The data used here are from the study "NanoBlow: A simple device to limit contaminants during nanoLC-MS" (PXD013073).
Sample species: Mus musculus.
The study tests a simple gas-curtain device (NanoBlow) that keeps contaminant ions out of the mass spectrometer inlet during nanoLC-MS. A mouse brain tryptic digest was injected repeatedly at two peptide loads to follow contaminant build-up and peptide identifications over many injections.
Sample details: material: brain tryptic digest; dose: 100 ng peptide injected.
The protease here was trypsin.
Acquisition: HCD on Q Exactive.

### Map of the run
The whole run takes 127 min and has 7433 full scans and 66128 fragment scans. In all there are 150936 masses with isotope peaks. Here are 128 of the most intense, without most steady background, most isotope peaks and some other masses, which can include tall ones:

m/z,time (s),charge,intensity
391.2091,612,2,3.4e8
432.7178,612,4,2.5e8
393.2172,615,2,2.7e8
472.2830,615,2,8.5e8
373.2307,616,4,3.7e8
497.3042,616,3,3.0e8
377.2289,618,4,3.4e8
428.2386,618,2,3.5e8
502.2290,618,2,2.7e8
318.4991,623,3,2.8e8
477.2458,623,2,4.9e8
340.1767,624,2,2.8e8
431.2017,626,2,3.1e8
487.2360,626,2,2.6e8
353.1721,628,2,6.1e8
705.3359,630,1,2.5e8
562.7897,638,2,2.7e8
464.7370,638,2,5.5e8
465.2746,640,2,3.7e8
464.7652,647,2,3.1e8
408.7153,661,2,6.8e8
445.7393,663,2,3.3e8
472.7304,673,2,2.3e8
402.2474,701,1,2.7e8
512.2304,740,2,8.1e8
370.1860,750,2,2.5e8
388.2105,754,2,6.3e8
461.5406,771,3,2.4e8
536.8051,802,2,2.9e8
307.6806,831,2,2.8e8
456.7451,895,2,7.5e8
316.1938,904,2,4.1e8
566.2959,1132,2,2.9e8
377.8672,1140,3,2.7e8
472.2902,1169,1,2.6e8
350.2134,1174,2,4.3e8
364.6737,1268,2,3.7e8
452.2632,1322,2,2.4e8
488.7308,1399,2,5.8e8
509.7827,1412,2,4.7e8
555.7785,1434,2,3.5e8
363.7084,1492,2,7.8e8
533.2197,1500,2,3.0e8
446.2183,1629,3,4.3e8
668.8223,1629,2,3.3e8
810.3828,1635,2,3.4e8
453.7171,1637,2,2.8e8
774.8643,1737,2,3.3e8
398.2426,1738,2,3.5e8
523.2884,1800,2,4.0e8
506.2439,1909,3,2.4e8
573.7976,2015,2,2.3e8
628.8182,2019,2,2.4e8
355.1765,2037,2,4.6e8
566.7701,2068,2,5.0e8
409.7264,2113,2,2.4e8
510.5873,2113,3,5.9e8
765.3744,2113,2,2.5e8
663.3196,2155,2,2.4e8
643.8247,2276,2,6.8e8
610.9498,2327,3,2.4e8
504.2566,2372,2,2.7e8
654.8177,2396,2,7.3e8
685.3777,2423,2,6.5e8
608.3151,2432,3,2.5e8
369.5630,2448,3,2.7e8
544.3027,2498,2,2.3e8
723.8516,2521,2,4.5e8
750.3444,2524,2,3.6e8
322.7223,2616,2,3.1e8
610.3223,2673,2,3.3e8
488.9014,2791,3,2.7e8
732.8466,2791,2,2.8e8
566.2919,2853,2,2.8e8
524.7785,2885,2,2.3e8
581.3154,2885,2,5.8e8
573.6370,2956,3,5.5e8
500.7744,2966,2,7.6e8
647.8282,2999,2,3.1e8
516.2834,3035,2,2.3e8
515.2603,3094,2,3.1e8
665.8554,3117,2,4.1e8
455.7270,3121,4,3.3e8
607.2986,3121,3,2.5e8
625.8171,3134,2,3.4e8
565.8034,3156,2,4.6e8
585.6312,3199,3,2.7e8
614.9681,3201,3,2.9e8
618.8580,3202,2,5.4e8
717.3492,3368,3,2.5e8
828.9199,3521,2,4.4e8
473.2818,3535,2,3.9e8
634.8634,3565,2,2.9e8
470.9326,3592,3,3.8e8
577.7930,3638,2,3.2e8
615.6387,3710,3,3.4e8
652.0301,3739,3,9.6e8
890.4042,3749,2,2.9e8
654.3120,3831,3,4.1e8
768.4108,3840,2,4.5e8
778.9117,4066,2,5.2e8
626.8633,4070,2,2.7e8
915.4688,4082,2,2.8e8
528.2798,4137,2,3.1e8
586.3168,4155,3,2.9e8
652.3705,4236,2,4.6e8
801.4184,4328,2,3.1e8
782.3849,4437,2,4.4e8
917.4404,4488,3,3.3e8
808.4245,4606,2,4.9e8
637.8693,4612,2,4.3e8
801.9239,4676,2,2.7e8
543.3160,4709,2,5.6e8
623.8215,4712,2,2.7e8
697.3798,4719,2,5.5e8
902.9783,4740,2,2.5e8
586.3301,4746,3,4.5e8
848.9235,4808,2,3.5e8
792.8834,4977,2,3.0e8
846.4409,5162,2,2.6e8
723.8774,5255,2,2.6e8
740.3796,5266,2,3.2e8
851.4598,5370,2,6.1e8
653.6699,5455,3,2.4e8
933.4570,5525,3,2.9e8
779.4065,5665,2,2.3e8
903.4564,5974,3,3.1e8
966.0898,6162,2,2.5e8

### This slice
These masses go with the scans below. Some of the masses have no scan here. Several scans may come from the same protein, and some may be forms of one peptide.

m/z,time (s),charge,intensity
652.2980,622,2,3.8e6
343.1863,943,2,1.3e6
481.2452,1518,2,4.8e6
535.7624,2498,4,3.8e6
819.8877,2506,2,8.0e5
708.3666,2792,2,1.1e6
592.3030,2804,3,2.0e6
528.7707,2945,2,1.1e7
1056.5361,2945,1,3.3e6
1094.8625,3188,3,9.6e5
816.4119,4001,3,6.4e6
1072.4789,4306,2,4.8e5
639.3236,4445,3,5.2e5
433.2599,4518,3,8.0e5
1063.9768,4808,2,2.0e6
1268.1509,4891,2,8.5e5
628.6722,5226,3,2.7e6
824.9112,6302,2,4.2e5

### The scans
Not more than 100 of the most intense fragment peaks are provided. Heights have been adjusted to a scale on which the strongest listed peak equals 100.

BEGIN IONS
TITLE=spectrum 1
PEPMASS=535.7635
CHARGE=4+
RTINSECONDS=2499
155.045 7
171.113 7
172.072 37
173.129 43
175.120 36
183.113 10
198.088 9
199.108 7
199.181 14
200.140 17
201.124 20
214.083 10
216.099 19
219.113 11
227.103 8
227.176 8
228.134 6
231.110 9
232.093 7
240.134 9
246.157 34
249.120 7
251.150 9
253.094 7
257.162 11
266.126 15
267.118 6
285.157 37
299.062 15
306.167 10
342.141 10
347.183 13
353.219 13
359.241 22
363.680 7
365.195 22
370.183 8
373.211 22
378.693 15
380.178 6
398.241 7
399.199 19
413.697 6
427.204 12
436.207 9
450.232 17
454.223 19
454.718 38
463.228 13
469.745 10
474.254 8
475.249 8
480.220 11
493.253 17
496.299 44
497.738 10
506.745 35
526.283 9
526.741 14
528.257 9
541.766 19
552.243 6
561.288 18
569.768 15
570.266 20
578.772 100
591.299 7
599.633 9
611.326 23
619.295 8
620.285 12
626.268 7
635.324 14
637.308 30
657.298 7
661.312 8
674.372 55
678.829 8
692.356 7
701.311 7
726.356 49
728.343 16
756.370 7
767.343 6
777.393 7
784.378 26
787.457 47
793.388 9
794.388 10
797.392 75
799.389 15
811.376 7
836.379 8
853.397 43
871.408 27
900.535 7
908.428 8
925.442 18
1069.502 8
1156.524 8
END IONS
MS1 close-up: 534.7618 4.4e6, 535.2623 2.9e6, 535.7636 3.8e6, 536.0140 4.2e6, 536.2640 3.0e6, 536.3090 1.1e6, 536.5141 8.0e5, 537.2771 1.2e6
Proposed peptide: NLHQSGFSLSGSQADDHIAR
P(correct): 99%
Other possibilities: -
Ion assignments: int. SL-CO at 173.129, y1 at 175.120, int. SL-H2O at 183.113, int. QS-H2O at 198.088, a2 at 200.140, int. SL at 201.124, int. SGS-H2O at 214.083, int. QS at 216.099, b2 at 228.134, int. SGS at 232.093, y2 at 246.157, int. LH at 251.150, int. DH at 253.094, int. HQ at 266.126, y5²⁺ at 306.167, b3-H2O at 347.183, y3 at 359.241, y6²⁺ at 363.680, b3 at 365.195, y7²⁺ at 399.199, b8-H2O²⁺ at 427.204, b8²⁺ at 436.207, y8-H2O²⁺ at 454.223, y8-NH3²⁺ at 454.718, y8²⁺ at 463.228, b4 at 493.253, y4 at 496.299, y9-H2O²⁺ at 497.738, y9²⁺ at 506.745, y10-NH3²⁺ at 526.741, y11-H2O²⁺ at 569.768, y11-H2O²⁺ 13C at 570.266, y11²⁺ at 578.772, y5 at 611.326, b6-H2O at 619.295, b6-NH3 at 620.285, b6 at 637.308, y13²⁺ at 678.829, y6 at 726.356, b7-NH3 at 767.343, b7 at 784.378, y7 at 797.392, b8-H2O at 853.397, b8 at 871.408, y8-NH3 at 908.428, y8 at 925.442, y10 at 1069.502

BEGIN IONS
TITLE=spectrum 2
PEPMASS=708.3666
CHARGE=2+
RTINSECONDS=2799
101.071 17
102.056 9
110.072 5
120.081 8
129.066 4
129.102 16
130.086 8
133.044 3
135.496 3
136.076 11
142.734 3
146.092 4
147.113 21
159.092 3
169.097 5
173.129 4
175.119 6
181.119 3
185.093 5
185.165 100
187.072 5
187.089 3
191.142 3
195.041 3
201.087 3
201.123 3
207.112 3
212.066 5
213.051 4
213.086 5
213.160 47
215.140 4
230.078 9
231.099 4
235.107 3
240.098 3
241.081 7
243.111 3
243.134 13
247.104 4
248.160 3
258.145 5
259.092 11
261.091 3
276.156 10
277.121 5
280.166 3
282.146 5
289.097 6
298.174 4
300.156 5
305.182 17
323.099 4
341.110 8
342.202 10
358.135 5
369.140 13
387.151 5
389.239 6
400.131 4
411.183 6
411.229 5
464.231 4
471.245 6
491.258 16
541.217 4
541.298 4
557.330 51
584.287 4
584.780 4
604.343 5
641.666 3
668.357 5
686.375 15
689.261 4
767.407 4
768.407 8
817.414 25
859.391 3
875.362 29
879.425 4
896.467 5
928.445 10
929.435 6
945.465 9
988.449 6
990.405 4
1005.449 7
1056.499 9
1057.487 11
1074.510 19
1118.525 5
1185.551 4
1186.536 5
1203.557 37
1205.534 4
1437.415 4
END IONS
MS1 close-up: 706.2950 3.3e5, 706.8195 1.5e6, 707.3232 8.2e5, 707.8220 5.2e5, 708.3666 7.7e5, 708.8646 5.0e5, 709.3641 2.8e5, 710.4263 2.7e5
Proposed peptide: VIEEQMEPALEK
P(correct): 99%
Other possibilities: -
Ion assignments: imm(Q) at 101.071, imm(E) at 102.056, y1-H2O at 129.102, y1-NH3 at 130.086, y1 at 147.113, int. PA at 169.097, a2 at 185.165, b2 at 213.160, int. IE-CO at 215.140, int. EE-CO at 231.099, int. EE-H2O at 241.081, int. IE at 243.134, y2-H2O at 258.145, int. EE at 259.092, int. ME at 261.091, y2 at 276.156, b3 at 342.202, int. EEQ-H2O at 369.140, int. EEQ at 387.151, y3 at 389.239, y8-H2O²⁺ at 464.231, b4 at 471.245, y5 at 557.330, y6-H2O at 668.357, y6 at 686.375, y7 at 817.414, b7 at 859.391, y8-NH3 at 928.445, y8 at 945.465, y9-H2O at 1056.499, y9-NH3 at 1057.487, y9 at 1074.510, y10-H2O at 1185.551, y10-NH3 at 1186.536, y10 at 1203.557
Likely interfering peptide: DNQC[+57.0215]QYIWGTK, 2+, precursor 706.82. Ions: b2 at 230.078, y2 at 248.160, y3 at 305.182, b3 at 358.135, y4 at 491.258, y5 at 604.343, y6 at 767.407

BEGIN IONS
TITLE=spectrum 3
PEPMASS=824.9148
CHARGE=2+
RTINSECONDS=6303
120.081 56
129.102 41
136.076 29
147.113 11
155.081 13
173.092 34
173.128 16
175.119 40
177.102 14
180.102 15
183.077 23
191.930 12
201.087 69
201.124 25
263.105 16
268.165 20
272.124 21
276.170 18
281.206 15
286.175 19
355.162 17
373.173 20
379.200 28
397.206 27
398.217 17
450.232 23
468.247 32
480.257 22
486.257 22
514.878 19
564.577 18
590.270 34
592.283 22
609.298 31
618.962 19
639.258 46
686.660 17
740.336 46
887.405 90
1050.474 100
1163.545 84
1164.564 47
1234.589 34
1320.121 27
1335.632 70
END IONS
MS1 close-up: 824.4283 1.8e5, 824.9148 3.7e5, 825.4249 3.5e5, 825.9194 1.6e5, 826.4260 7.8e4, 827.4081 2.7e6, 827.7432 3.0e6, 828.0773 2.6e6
Proposed peptide: EAITALYFMESFAR
P(correct): 99%
Other possibilities: -
Ion assignments: imm(F) at 120.081, imm(Y) at 136.076, a2 at 173.092, y1 at 175.119, b2-H2O at 183.077, b2 at 201.087, a3 at 286.175, b4-H2O at 397.206, b5-H2O at 468.247, y4 at 480.257, b5 at 486.257, y5 at 609.298, y6 at 740.336, y7 at 887.405, y8 at 1050.474, y9 at 1163.545, y10 at 1234.589, y11 at 1335.632

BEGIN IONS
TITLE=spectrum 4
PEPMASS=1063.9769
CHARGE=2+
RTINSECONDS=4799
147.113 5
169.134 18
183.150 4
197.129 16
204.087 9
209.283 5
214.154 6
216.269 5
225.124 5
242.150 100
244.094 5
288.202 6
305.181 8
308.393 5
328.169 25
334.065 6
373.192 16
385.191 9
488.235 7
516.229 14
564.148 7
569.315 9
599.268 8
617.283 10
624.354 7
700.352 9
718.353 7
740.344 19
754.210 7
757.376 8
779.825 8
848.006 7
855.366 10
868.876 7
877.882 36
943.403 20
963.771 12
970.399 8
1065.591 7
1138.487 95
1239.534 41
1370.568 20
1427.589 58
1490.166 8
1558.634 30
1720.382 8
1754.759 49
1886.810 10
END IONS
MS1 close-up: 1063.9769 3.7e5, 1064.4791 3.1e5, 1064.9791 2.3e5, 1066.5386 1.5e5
Proposed peptide: LQMPVMGMTPADDFC[+57.0215]QGTK
P(correct): 99%
Other possibilities: -
Ion assignments: y1 at 147.113, int. PV-CO at 169.134, int. PV at 197.129, a2 at 214.154, b2-NH3 at 225.124, b2 at 242.150, y3 at 305.181, int. MPV at 328.169, b3 at 373.192, int. PVMG at 385.191, int. PVMGM at 516.229, b5 at 569.315, int. PVMGMT at 617.283, b6 at 700.352, y6 at 740.344, b7 at 757.376, y14²⁺ at 779.825, y7 at 855.366, y16-H2O²⁺ at 868.876, y16²⁺ at 877.882, y17²⁺ at 943.403, y8 at 970.399, y10 at 1138.487, y11 at 1239.534, y12 at 1370.568, y13 at 1427.589, y14 at 1558.634, y16 at 1754.759

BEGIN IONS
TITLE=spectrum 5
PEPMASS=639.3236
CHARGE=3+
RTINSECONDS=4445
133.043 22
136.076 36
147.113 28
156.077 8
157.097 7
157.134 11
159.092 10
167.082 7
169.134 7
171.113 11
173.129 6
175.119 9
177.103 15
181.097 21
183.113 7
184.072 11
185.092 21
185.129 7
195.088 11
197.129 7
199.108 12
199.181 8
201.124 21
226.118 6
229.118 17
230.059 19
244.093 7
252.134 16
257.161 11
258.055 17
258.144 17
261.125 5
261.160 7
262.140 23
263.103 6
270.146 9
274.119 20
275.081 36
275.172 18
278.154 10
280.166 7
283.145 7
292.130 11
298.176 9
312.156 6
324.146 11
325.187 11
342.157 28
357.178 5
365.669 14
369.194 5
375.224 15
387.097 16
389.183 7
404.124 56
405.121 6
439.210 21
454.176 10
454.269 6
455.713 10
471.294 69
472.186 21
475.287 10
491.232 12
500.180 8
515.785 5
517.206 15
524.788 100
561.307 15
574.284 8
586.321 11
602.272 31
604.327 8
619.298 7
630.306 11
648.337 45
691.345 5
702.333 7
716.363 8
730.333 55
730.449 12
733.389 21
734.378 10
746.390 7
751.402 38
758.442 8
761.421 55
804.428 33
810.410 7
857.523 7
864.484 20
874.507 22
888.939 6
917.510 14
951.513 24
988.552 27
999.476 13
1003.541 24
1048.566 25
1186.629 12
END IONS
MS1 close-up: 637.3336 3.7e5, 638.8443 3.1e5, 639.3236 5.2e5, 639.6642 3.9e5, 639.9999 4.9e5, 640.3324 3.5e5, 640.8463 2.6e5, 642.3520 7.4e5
Proposed peptide: HGFPYQPTALAFDPVQK
P(correct): 90%
Other possibilities: -
Ion assignments: imm(Y) at 136.076, y1 at 147.113, b2 at 195.088, int. PTA-H2O at 252.134, y2-H2O at 257.161, y2-NH3 at 258.144, int. PTA at 270.146, y2 at 275.172, int. DPV at 312.156, b3-H2O at 324.146, int. PVQ at 325.187, b3 at 342.157, b6²⁺ at 365.669, int. PYQ at 389.183, b4 at 439.210, y4-NH3 at 454.269, b8-H2O²⁺ at 455.713, y4 at 471.294, b9-H2O²⁺ at 491.232, y5 at 586.321, b5 at 602.272, a6 at 702.333, y6-NH3 at 716.363, b6 at 730.333, y6 at 733.389, y7 at 804.428, y8 at 917.510, y9 at 988.552, b9 at 999.476
Likely interfering peptide: C[+57.0215]NEIISWLDK, 2+, precursor 639.31. Ions: y2 at 262.140, b2 at 275.081, y3 at 375.224, b3 at 404.124, b4 at 517.206, y4 at 561.307, y5 at 648.337, y6 at 761.421, y7 at 874.507, y8 at 1003.541

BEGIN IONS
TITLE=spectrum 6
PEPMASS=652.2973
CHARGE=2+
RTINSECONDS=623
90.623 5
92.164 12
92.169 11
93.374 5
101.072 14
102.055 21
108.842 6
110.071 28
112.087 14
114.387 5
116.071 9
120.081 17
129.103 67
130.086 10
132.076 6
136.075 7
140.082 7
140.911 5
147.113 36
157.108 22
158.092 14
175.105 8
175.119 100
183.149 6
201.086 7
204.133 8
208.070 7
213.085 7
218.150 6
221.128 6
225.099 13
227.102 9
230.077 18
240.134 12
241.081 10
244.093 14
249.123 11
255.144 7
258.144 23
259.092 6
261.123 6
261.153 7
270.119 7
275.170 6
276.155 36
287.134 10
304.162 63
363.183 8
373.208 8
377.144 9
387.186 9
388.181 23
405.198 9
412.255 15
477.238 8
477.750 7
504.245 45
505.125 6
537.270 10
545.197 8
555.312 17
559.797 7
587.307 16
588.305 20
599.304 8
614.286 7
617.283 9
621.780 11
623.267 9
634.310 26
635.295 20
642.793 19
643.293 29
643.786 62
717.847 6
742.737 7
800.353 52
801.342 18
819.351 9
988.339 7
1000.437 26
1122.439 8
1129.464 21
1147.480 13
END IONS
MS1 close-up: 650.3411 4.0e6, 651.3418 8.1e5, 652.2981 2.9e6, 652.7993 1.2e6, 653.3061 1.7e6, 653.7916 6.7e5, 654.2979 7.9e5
Proposed peptide: RAQEEADAEER
P(correct): 99%
Other possibilities: -
Ion assignments: imm(Q) at 101.072, imm(E) at 102.055, imm(R-NH3) at 112.087, y1-H2O at 157.108, y1-NH3 at 158.092, y1 at 175.119, y2-NH3 at 287.134, y2 at 304.162, y4 at 504.245, b5 at 614.286, precursor-H2O²⁺ at 643.293, precursor-NH3²⁺ at 643.786, b7 at 800.353, y7-H2O at 801.342, y7 at 819.351, b9 at 1000.437, b10 at 1129.464, y10 at 1147.480

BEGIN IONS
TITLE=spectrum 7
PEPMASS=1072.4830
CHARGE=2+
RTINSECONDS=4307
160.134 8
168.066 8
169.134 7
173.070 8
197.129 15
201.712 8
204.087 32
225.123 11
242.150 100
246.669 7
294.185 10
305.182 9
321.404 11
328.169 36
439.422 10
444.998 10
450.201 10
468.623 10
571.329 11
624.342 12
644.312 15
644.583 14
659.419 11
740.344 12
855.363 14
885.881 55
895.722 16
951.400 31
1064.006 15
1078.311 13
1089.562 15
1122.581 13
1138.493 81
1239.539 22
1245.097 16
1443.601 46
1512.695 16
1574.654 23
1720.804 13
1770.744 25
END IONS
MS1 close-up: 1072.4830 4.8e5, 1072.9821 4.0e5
Proposed peptide: LQMPVMGM[+15.9949]TPADDFC[+57.0215]QGTK as its M+1 isotope
P(correct): 98%
Other possibilities: -
Ion assignments: int. PV-CO at 169.134, int. PV at 197.129, b2-NH3 at 225.123, b2 at 242.150, y3 at 305.182, int. MPV at 328.169, y6 at 740.344, y7 at 855.363, y16²⁺ at 885.881, y17²⁺ at 951.400, y10 at 1138.493, y11 at 1239.539, y13 at 1443.601, y14 at 1574.654, y16 at 1770.744

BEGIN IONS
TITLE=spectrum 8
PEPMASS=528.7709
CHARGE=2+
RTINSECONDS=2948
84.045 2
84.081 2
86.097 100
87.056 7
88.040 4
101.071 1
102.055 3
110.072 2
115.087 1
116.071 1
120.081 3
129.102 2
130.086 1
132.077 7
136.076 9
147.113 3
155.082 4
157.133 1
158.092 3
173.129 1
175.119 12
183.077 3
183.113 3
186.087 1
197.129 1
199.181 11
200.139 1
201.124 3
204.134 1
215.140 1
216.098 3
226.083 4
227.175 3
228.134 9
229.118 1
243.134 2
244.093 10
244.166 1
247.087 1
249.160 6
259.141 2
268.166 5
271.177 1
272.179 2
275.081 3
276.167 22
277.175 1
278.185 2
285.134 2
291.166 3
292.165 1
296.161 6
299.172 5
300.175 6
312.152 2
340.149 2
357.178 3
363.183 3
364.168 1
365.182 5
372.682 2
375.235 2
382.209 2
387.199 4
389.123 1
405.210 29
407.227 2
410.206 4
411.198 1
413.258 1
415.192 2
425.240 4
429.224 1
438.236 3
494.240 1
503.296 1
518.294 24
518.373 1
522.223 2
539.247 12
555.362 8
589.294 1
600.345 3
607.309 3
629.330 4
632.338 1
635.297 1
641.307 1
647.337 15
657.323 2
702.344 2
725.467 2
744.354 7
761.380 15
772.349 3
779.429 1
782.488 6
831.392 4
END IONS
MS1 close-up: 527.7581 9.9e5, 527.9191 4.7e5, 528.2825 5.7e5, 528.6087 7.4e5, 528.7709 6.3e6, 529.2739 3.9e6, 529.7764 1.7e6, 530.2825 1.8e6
Proposed peptide: [-17.0265]-QALNEIETR
P(correct): 99%
Other possibilities: -
Ion assignments: a1 at 84.045, imm(L/I) at 86.097, imm(N) at 87.056, imm(Q) at 101.071, imm(E) at 102.055, a2 at 155.082, y1-NH3 at 158.092, y1 at 175.119, b2 at 183.077, int. LN-CO at 200.139, int. EI-CO at 215.140, int. NE-CO at 216.098, int. NE-H2O at 226.083, int. LN at 228.134, int. EI at 243.134, int. NE at 244.093, y2-NH3 at 259.141, a3 at 268.166, y2 at 276.167, b3 at 296.161, int. ALN at 299.172, int. LNE at 357.178, y6-NH3²⁺ at 372.682, a4 at 382.209, y3-H2O at 387.199, y3 at 405.210, b4 at 410.206, y7-NH3²⁺ at 429.224, y4 at 518.294, b5-NH3 at 522.223, b5 at 539.247, y5-H2O at 629.330, y5 at 647.337, y6-NH3 at 744.354, y6 at 761.380
Likely interfering peptide: FHQLDIDNPQSIR, 3+, precursor 528.27. Ions: b2 at 285.134, y3 at 375.235, y4 at 503.296, y5 at 600.345, b5 at 641.307

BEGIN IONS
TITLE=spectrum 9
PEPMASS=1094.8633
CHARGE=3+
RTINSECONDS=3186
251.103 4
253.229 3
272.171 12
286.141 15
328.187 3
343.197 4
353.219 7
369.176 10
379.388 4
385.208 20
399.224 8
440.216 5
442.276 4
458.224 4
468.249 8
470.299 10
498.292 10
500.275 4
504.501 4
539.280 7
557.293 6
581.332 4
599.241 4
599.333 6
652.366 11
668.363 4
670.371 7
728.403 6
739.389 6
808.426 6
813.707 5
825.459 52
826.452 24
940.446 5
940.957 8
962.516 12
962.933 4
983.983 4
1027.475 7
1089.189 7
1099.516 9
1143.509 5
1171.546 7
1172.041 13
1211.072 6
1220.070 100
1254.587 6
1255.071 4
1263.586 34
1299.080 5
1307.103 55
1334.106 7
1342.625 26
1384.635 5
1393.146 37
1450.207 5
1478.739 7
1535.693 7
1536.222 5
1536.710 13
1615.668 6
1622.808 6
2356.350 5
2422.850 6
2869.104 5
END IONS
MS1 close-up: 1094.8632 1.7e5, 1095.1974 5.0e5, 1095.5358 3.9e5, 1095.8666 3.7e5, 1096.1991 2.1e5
Proposed peptide: VLDGLTASSPGSGSSSGSNSGGAGSGSVHPGGTAGLPR
P(correct): 99%
Other possibilities: -
Ion assignments: y2 at 272.171, int. LDG at 286.141, b3 at 328.187, int. GLTA at 343.197, b4 at 385.208, int. LDGL at 399.224, y4 at 442.276, a5 at 470.299, b5 at 498.292, b6-H2O at 581.332, b6 at 599.333, b7-H2O at 652.366, b7 at 670.371, y8 at 728.403, y17²⁺ at 739.389, y9-NH3 at 808.426, y9 at 825.459, y22²⁺ at 940.446, y10 at 962.516, y23²⁺ at 983.983, y24²⁺ at 1027.475, precursor-NH3³⁺ at 1089.189, y26²⁺ at 1099.516, y28²⁺ at 1171.546, y28²⁺ 13C at 1172.041, y29-H2O²⁺ at 1211.072, y29²⁺ at 1220.070, y30-H2O²⁺ at 1254.587, y30-NH3²⁺ at 1255.071, y30²⁺ at 1263.586, y31²⁺ at 1307.103, y32-NH3²⁺ at 1334.106, y32²⁺ at 1342.625, y33-NH3²⁺ at 1384.635, y33²⁺ at 1393.146, y36²⁺ at 1535.693

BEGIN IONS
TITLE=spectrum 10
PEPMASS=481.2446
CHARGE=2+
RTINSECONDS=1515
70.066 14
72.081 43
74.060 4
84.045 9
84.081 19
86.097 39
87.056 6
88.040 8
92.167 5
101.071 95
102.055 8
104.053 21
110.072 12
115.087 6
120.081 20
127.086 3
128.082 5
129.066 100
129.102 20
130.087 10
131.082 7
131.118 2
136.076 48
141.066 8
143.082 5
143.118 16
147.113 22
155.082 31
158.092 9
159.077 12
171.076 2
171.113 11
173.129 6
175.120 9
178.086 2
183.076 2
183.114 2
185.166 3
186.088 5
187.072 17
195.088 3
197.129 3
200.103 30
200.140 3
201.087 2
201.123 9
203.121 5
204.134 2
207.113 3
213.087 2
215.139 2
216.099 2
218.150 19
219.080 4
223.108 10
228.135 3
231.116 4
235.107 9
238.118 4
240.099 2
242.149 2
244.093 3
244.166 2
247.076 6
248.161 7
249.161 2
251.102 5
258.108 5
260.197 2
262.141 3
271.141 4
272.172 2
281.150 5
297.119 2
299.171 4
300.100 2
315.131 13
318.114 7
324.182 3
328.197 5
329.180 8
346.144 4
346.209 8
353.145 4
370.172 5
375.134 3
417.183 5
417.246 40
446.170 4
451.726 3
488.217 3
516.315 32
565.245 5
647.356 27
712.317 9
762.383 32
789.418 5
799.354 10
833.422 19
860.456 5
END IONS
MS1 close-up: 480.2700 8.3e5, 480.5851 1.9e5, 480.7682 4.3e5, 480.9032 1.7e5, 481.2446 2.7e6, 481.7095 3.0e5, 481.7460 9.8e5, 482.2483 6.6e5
Proposed peptide: GAADMVAQAK
P(correct): 99%
Other possibilities: -
Ion assignments: imm(V) at 72.081, imm(Q-NH3) at 84.045, imm(K-NH3) at 84.081, imm(D) at 88.040, a2 at 101.071, imm(M) at 104.053, int. AA-CO at 115.087, b2 at 129.066, y1-H2O at 129.102, y1-NH3 at 130.087, int. AA at 143.082, int. VA-CO at 143.118, y1 at 147.113, int. AD-CO at 159.077, int. VA at 171.113, int. AD at 187.072, b3 at 200.103, y2-H2O at 200.140, y2-NH3 at 201.123, int. MV-CO at 203.121, y2 at 218.150, int. DM-CO at 219.080, int. MV at 231.116, int. DM at 247.076, int. AAD at 258.108, int. AQA at 271.141, b4-H2O at 297.119, int. VAQ at 299.171, b4 at 315.131, int. ADM at 318.114, y6²⁺ at 324.182, y3-H2O at 328.197, y3-NH3 at 329.180, int. DMV at 346.144, y3 at 346.209, int. ADMV at 417.183, y4 at 417.246, b5 at 446.170, y5 at 516.315, y6 at 647.356, y7 at 762.383, y8 at 833.422

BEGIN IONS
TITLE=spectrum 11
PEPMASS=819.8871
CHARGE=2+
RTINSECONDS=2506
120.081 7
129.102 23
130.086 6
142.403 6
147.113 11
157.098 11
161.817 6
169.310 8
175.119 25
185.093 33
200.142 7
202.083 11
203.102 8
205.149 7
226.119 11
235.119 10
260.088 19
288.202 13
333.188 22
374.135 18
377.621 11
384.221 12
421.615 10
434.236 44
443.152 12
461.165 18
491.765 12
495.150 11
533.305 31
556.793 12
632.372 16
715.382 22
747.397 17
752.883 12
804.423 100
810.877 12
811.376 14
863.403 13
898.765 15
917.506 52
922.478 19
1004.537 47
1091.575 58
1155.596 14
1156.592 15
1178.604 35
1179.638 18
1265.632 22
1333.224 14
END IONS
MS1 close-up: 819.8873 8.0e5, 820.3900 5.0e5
Proposed peptide: SGDNSSSSLGDVVTGTR
P(correct): 99%
Other possibilities: -
Ion assignments: y1 at 175.119, int. NS at 202.083, b3 at 260.088, y3 at 333.188, b4 at 374.135, y4 at 434.236, b5-H2O at 443.152, b5 at 461.165, y5 at 533.305, y6 at 632.372, y7 at 747.397, y8 at 804.423, precursor-H2O²⁺ at 810.877, precursor-NH3²⁺ at 811.376, y9 at 917.506, y10 at 1004.537, y11 at 1091.575, y12 at 1178.604, y13 at 1265.632

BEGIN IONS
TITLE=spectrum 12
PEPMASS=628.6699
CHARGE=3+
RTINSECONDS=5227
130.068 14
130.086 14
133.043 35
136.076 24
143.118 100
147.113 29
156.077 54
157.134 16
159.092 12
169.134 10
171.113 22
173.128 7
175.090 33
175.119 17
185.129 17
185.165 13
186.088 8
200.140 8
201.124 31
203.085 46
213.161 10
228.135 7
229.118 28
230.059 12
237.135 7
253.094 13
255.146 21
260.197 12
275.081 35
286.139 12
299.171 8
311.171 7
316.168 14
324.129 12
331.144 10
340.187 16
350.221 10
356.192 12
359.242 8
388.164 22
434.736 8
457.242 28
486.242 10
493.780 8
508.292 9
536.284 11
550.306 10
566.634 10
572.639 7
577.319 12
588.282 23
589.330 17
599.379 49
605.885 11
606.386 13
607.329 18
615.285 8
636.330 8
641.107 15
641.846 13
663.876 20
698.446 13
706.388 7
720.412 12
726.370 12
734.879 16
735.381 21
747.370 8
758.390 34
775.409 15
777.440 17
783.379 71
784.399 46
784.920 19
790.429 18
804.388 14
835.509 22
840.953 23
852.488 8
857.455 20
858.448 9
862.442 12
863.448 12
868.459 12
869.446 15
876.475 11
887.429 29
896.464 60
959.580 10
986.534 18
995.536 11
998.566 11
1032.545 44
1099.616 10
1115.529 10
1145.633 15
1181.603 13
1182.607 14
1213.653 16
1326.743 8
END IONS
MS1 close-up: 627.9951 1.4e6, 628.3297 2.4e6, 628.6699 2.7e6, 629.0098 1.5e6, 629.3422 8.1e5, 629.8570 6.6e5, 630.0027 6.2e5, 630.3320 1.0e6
Proposed peptide: GIC[+57.0215]NLLNTYHVPELIK
P(correct): 90%
Other possibilities: -
Ion assignments: y1-NH3 at 130.086, imm(C(cam)) at 133.043, imm(Y) at 136.076, a2 at 143.118, y1 at 147.113, b2 at 171.113, y2 at 260.197, b3 at 331.144, int. PEL at 340.187, int. IC[+57.0215]N at 388.164, y9²⁺ at 550.306, y5 at 599.379, y10²⁺ at 607.329, y11²⁺ at 663.876, y6 at 698.446, y12²⁺ at 720.412, b13-H2O²⁺ at 747.370, y13²⁺ at 777.440, y7 at 835.509, y14²⁺ at 857.455, b15²⁺ at 869.446, y8 at 998.566, y9 at 1099.616, y10 at 1213.653, y11 at 1326.743

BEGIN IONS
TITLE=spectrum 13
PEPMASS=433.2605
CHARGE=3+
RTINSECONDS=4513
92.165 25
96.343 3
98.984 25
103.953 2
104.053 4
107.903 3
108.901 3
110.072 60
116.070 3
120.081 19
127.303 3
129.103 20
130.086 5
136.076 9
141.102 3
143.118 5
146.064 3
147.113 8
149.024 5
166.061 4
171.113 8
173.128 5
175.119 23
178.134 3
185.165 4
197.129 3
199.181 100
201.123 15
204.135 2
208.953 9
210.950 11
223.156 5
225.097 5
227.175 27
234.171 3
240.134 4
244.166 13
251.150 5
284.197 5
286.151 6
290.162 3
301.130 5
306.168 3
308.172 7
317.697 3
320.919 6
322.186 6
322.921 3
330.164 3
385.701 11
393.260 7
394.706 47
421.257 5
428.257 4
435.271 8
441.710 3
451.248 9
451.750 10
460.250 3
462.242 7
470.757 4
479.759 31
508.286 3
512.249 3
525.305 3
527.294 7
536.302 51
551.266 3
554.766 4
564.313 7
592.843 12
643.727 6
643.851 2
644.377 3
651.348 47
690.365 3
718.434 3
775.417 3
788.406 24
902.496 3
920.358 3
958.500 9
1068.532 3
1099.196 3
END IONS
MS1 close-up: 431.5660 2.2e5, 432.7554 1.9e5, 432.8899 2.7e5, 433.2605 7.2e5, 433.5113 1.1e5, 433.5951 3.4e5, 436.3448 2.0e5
Proposed peptide: LLLGLHSELFR
P(correct): 99%
Other possibilities: -
Ion assignments: imm(H) at 110.072, imm(F) at 120.081, int. LG-CO at 143.118, int. LG at 171.113, y1 at 175.119, a2 at 199.181, int. LH-CO at 223.156, int. HS at 225.097, b2 at 227.175, int. LH at 251.150, int. LLG at 284.197, int. GLH at 308.172, y2 at 322.186, int. SEL at 330.164, y6-H2O²⁺ at 385.701, y6²⁺ at 394.706, int. LGLH at 421.257, y3 at 435.271, y7²⁺ at 451.248, y7²⁺ 13C at 451.750, y8-H2O²⁺ at 470.757, y8²⁺ at 479.759, y9-H2O²⁺ at 527.294, y9²⁺ at 536.302, y4 at 564.313, y10²⁺ at 592.843, y5 at 651.348, y6 at 788.406

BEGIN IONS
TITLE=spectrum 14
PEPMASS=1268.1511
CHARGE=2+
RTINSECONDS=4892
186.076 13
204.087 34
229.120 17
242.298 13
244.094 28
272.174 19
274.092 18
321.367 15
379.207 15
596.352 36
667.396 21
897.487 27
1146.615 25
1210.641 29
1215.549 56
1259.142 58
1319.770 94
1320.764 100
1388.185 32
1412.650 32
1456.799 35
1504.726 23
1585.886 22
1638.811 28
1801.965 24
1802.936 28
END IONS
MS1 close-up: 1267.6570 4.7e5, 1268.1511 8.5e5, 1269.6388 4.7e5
Proposed peptide: DQLQTFSEEHPVLLTEAPLNPR as its M+1 isotope
P(correct): 40%
Other possibilities: DQLQ[+0.9840]TFSEEHPVLLTEAPLNPR (confidence 35%); another sequence or form (confidence 25%)
Ion assignments (top candidate): b2 at 244.094, y2 at 272.174, y5 at 596.352, y6 at 667.396, y8 at 897.487, b10 at 1215.549, precursor-NH3²⁺ at 1259.142, y12 at 1319.770, y12 13C at 1320.764, y14 at 1585.886, y16 at 1801.965

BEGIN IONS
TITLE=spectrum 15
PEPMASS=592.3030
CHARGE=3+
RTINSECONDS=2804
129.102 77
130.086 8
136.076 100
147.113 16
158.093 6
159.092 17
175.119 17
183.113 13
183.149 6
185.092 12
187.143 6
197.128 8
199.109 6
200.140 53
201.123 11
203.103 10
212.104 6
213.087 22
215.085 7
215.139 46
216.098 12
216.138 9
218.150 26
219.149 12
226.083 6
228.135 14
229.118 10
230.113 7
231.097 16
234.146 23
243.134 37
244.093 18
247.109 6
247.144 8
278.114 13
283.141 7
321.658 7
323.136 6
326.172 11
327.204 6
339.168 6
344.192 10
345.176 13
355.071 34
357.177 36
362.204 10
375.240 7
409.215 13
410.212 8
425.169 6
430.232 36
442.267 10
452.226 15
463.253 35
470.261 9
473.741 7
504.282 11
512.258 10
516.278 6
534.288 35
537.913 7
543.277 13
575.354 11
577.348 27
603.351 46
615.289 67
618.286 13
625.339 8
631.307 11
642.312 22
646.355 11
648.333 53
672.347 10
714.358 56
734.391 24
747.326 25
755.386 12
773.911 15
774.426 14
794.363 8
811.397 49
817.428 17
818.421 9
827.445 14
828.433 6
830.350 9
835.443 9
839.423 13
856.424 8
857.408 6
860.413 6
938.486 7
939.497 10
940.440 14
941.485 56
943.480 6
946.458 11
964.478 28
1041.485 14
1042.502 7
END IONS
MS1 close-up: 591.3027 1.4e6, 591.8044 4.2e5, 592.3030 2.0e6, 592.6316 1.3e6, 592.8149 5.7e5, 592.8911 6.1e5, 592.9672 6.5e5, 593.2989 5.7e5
Proposed peptide: KFVEVMTEYNATQSK
P(correct): 90%
Other possibilities: -
Ion assignments: y1-H2O at 129.102, y1-NH3 at 130.086, imm(Y) at 136.076, y1 at 147.113, y2-H2O at 216.138, y2 at 234.146, y3-H2O at 344.192, y3-NH3 at 345.176, y3 at 362.204, b3 at 375.240, b7-H2O²⁺ at 409.215, y4 at 463.253, b8-H2O²⁺ at 473.741, b4 at 504.282, y5-H2O at 516.278, y5 at 534.288, a5 at 575.354, b5 at 603.351, y6-NH3 at 631.307, y6 at 648.333, b6 at 734.391, y7-NH3 at 794.363, y7 at 811.397, b7-H2O at 817.428, b7-NH3 at 818.421, b7 at 835.443, y8 at 940.440, b8 at 964.478, y9 at 1041.485

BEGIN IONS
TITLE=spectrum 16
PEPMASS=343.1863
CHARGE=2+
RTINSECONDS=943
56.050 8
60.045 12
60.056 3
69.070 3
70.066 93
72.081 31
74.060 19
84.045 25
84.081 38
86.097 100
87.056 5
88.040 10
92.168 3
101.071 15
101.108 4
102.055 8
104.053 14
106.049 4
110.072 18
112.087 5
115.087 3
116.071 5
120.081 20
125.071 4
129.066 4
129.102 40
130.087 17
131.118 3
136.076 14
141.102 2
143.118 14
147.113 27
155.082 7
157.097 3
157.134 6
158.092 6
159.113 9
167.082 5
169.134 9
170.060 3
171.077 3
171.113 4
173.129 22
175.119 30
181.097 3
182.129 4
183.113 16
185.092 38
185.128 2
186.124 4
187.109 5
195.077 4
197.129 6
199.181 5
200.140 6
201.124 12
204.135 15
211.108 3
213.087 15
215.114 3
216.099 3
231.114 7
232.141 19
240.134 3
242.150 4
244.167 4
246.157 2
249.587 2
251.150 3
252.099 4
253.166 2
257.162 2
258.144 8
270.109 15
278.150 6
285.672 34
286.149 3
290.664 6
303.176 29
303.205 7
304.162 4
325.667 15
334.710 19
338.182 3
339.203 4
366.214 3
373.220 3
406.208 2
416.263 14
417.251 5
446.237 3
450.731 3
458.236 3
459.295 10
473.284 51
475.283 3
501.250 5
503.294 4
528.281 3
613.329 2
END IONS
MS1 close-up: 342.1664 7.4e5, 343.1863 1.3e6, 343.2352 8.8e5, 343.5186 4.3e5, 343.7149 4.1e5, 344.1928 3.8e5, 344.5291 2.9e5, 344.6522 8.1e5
Proposed peptide: DPGLAGR
P(correct): 99%
Other possibilities: -
Ion assignments: imm(P) at 70.066, imm(L/I) at 86.097, a1 at 88.040, int. AG-CO at 101.071, imm(R-NH3) at 112.087, int. AG at 129.066, int. GL-CO at 143.118, int. PG at 155.082, int. LA-CO at 157.134, y1-NH3 at 158.092, int. GL at 171.113, y1 at 175.119, a2 at 185.092, int. LA at 185.128, b2-H2O at 195.077, b2 at 213.087, y2-NH3 at 215.114, y2 at 232.141, int. GLA at 242.150, b3-H2O at 252.099, b3 at 270.109, y6²⁺ at 285.672, y3-NH3 at 286.149, y3 at 303.176, int. PGLA at 339.203, y4 at 416.263, y5 at 473.284

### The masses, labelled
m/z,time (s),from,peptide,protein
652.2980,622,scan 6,RAQEEADAEER,Vgf
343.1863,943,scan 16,DPGLAGR,Madd
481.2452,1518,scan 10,GAADMVAQAK,Dpysl4
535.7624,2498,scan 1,NLHQSGFSLSGSQADDHIAR,Dpysl4
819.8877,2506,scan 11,SGDNSSSSLGDVVTGTR,Cacnb1
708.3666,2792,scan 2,VIEEQMEPALEK,Lrpprc
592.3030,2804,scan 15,KFVEVMTEYNATQSK,Stx1b
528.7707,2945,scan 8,[-17.0265]-QALNEIETR,Stx1b
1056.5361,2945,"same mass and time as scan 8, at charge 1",[-17.0265]-QALNEIETR,Stx1b
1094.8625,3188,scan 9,VLDGLTASSPGSGSSSGSNSGGAGSGSVHPGGTAGLPR,Stxbp5l
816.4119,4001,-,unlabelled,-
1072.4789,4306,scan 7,LQMPVMGM[+15.9949]TPADDFC[+57.0215]QGTK as its M+1 isotope,Dpysl4
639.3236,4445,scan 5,HGFPYQPTALAFDPVQK,Stxbp5l
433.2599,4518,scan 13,LLLGLHSELFR,Btbd17
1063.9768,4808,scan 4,LQMPVMGMTPADDFC[+57.0215]QGTK,Dpysl4
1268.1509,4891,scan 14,DQLQTFSEEHPVLLTEAPLNPR as its M+1 isotope (only a guess),"Actr1a, if the peptide is right"
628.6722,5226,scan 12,GIC[+57.0215]NLLNTYHVPELIK,Lrpprc
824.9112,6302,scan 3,EAITALYFMESFAR,Stxbp5l

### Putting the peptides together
- Scans 1, 4, 7 and 10: 3 peptides of Dihydropyrimidinase-related protein 4 (Dpysl4, O35098). These scans cover residues 76-94, 259-268 and 533-552 of its 572 residues.
- Scans 2 and 12: 2 peptides of Leucine-rich PPR motif-containing protein, mitochondrial (Lrpprc, Q6PB66). These scans cover residues 624-639 and 1223-1234 of its 1392 residues.
- Scans 3, 5 and 9: 3 peptides of Syntaxin-binding protein 5-like (Stxbp5l, Q5DQR4). These scans cover residues 9-46, 66-82 and 829-842 of its 1185 residues.
- Scans 8 and 15: 2 peptides of Syntaxin-1B (Stx1b, P61264). These scans cover residues 125-139 and 189-197 of its 288 residues.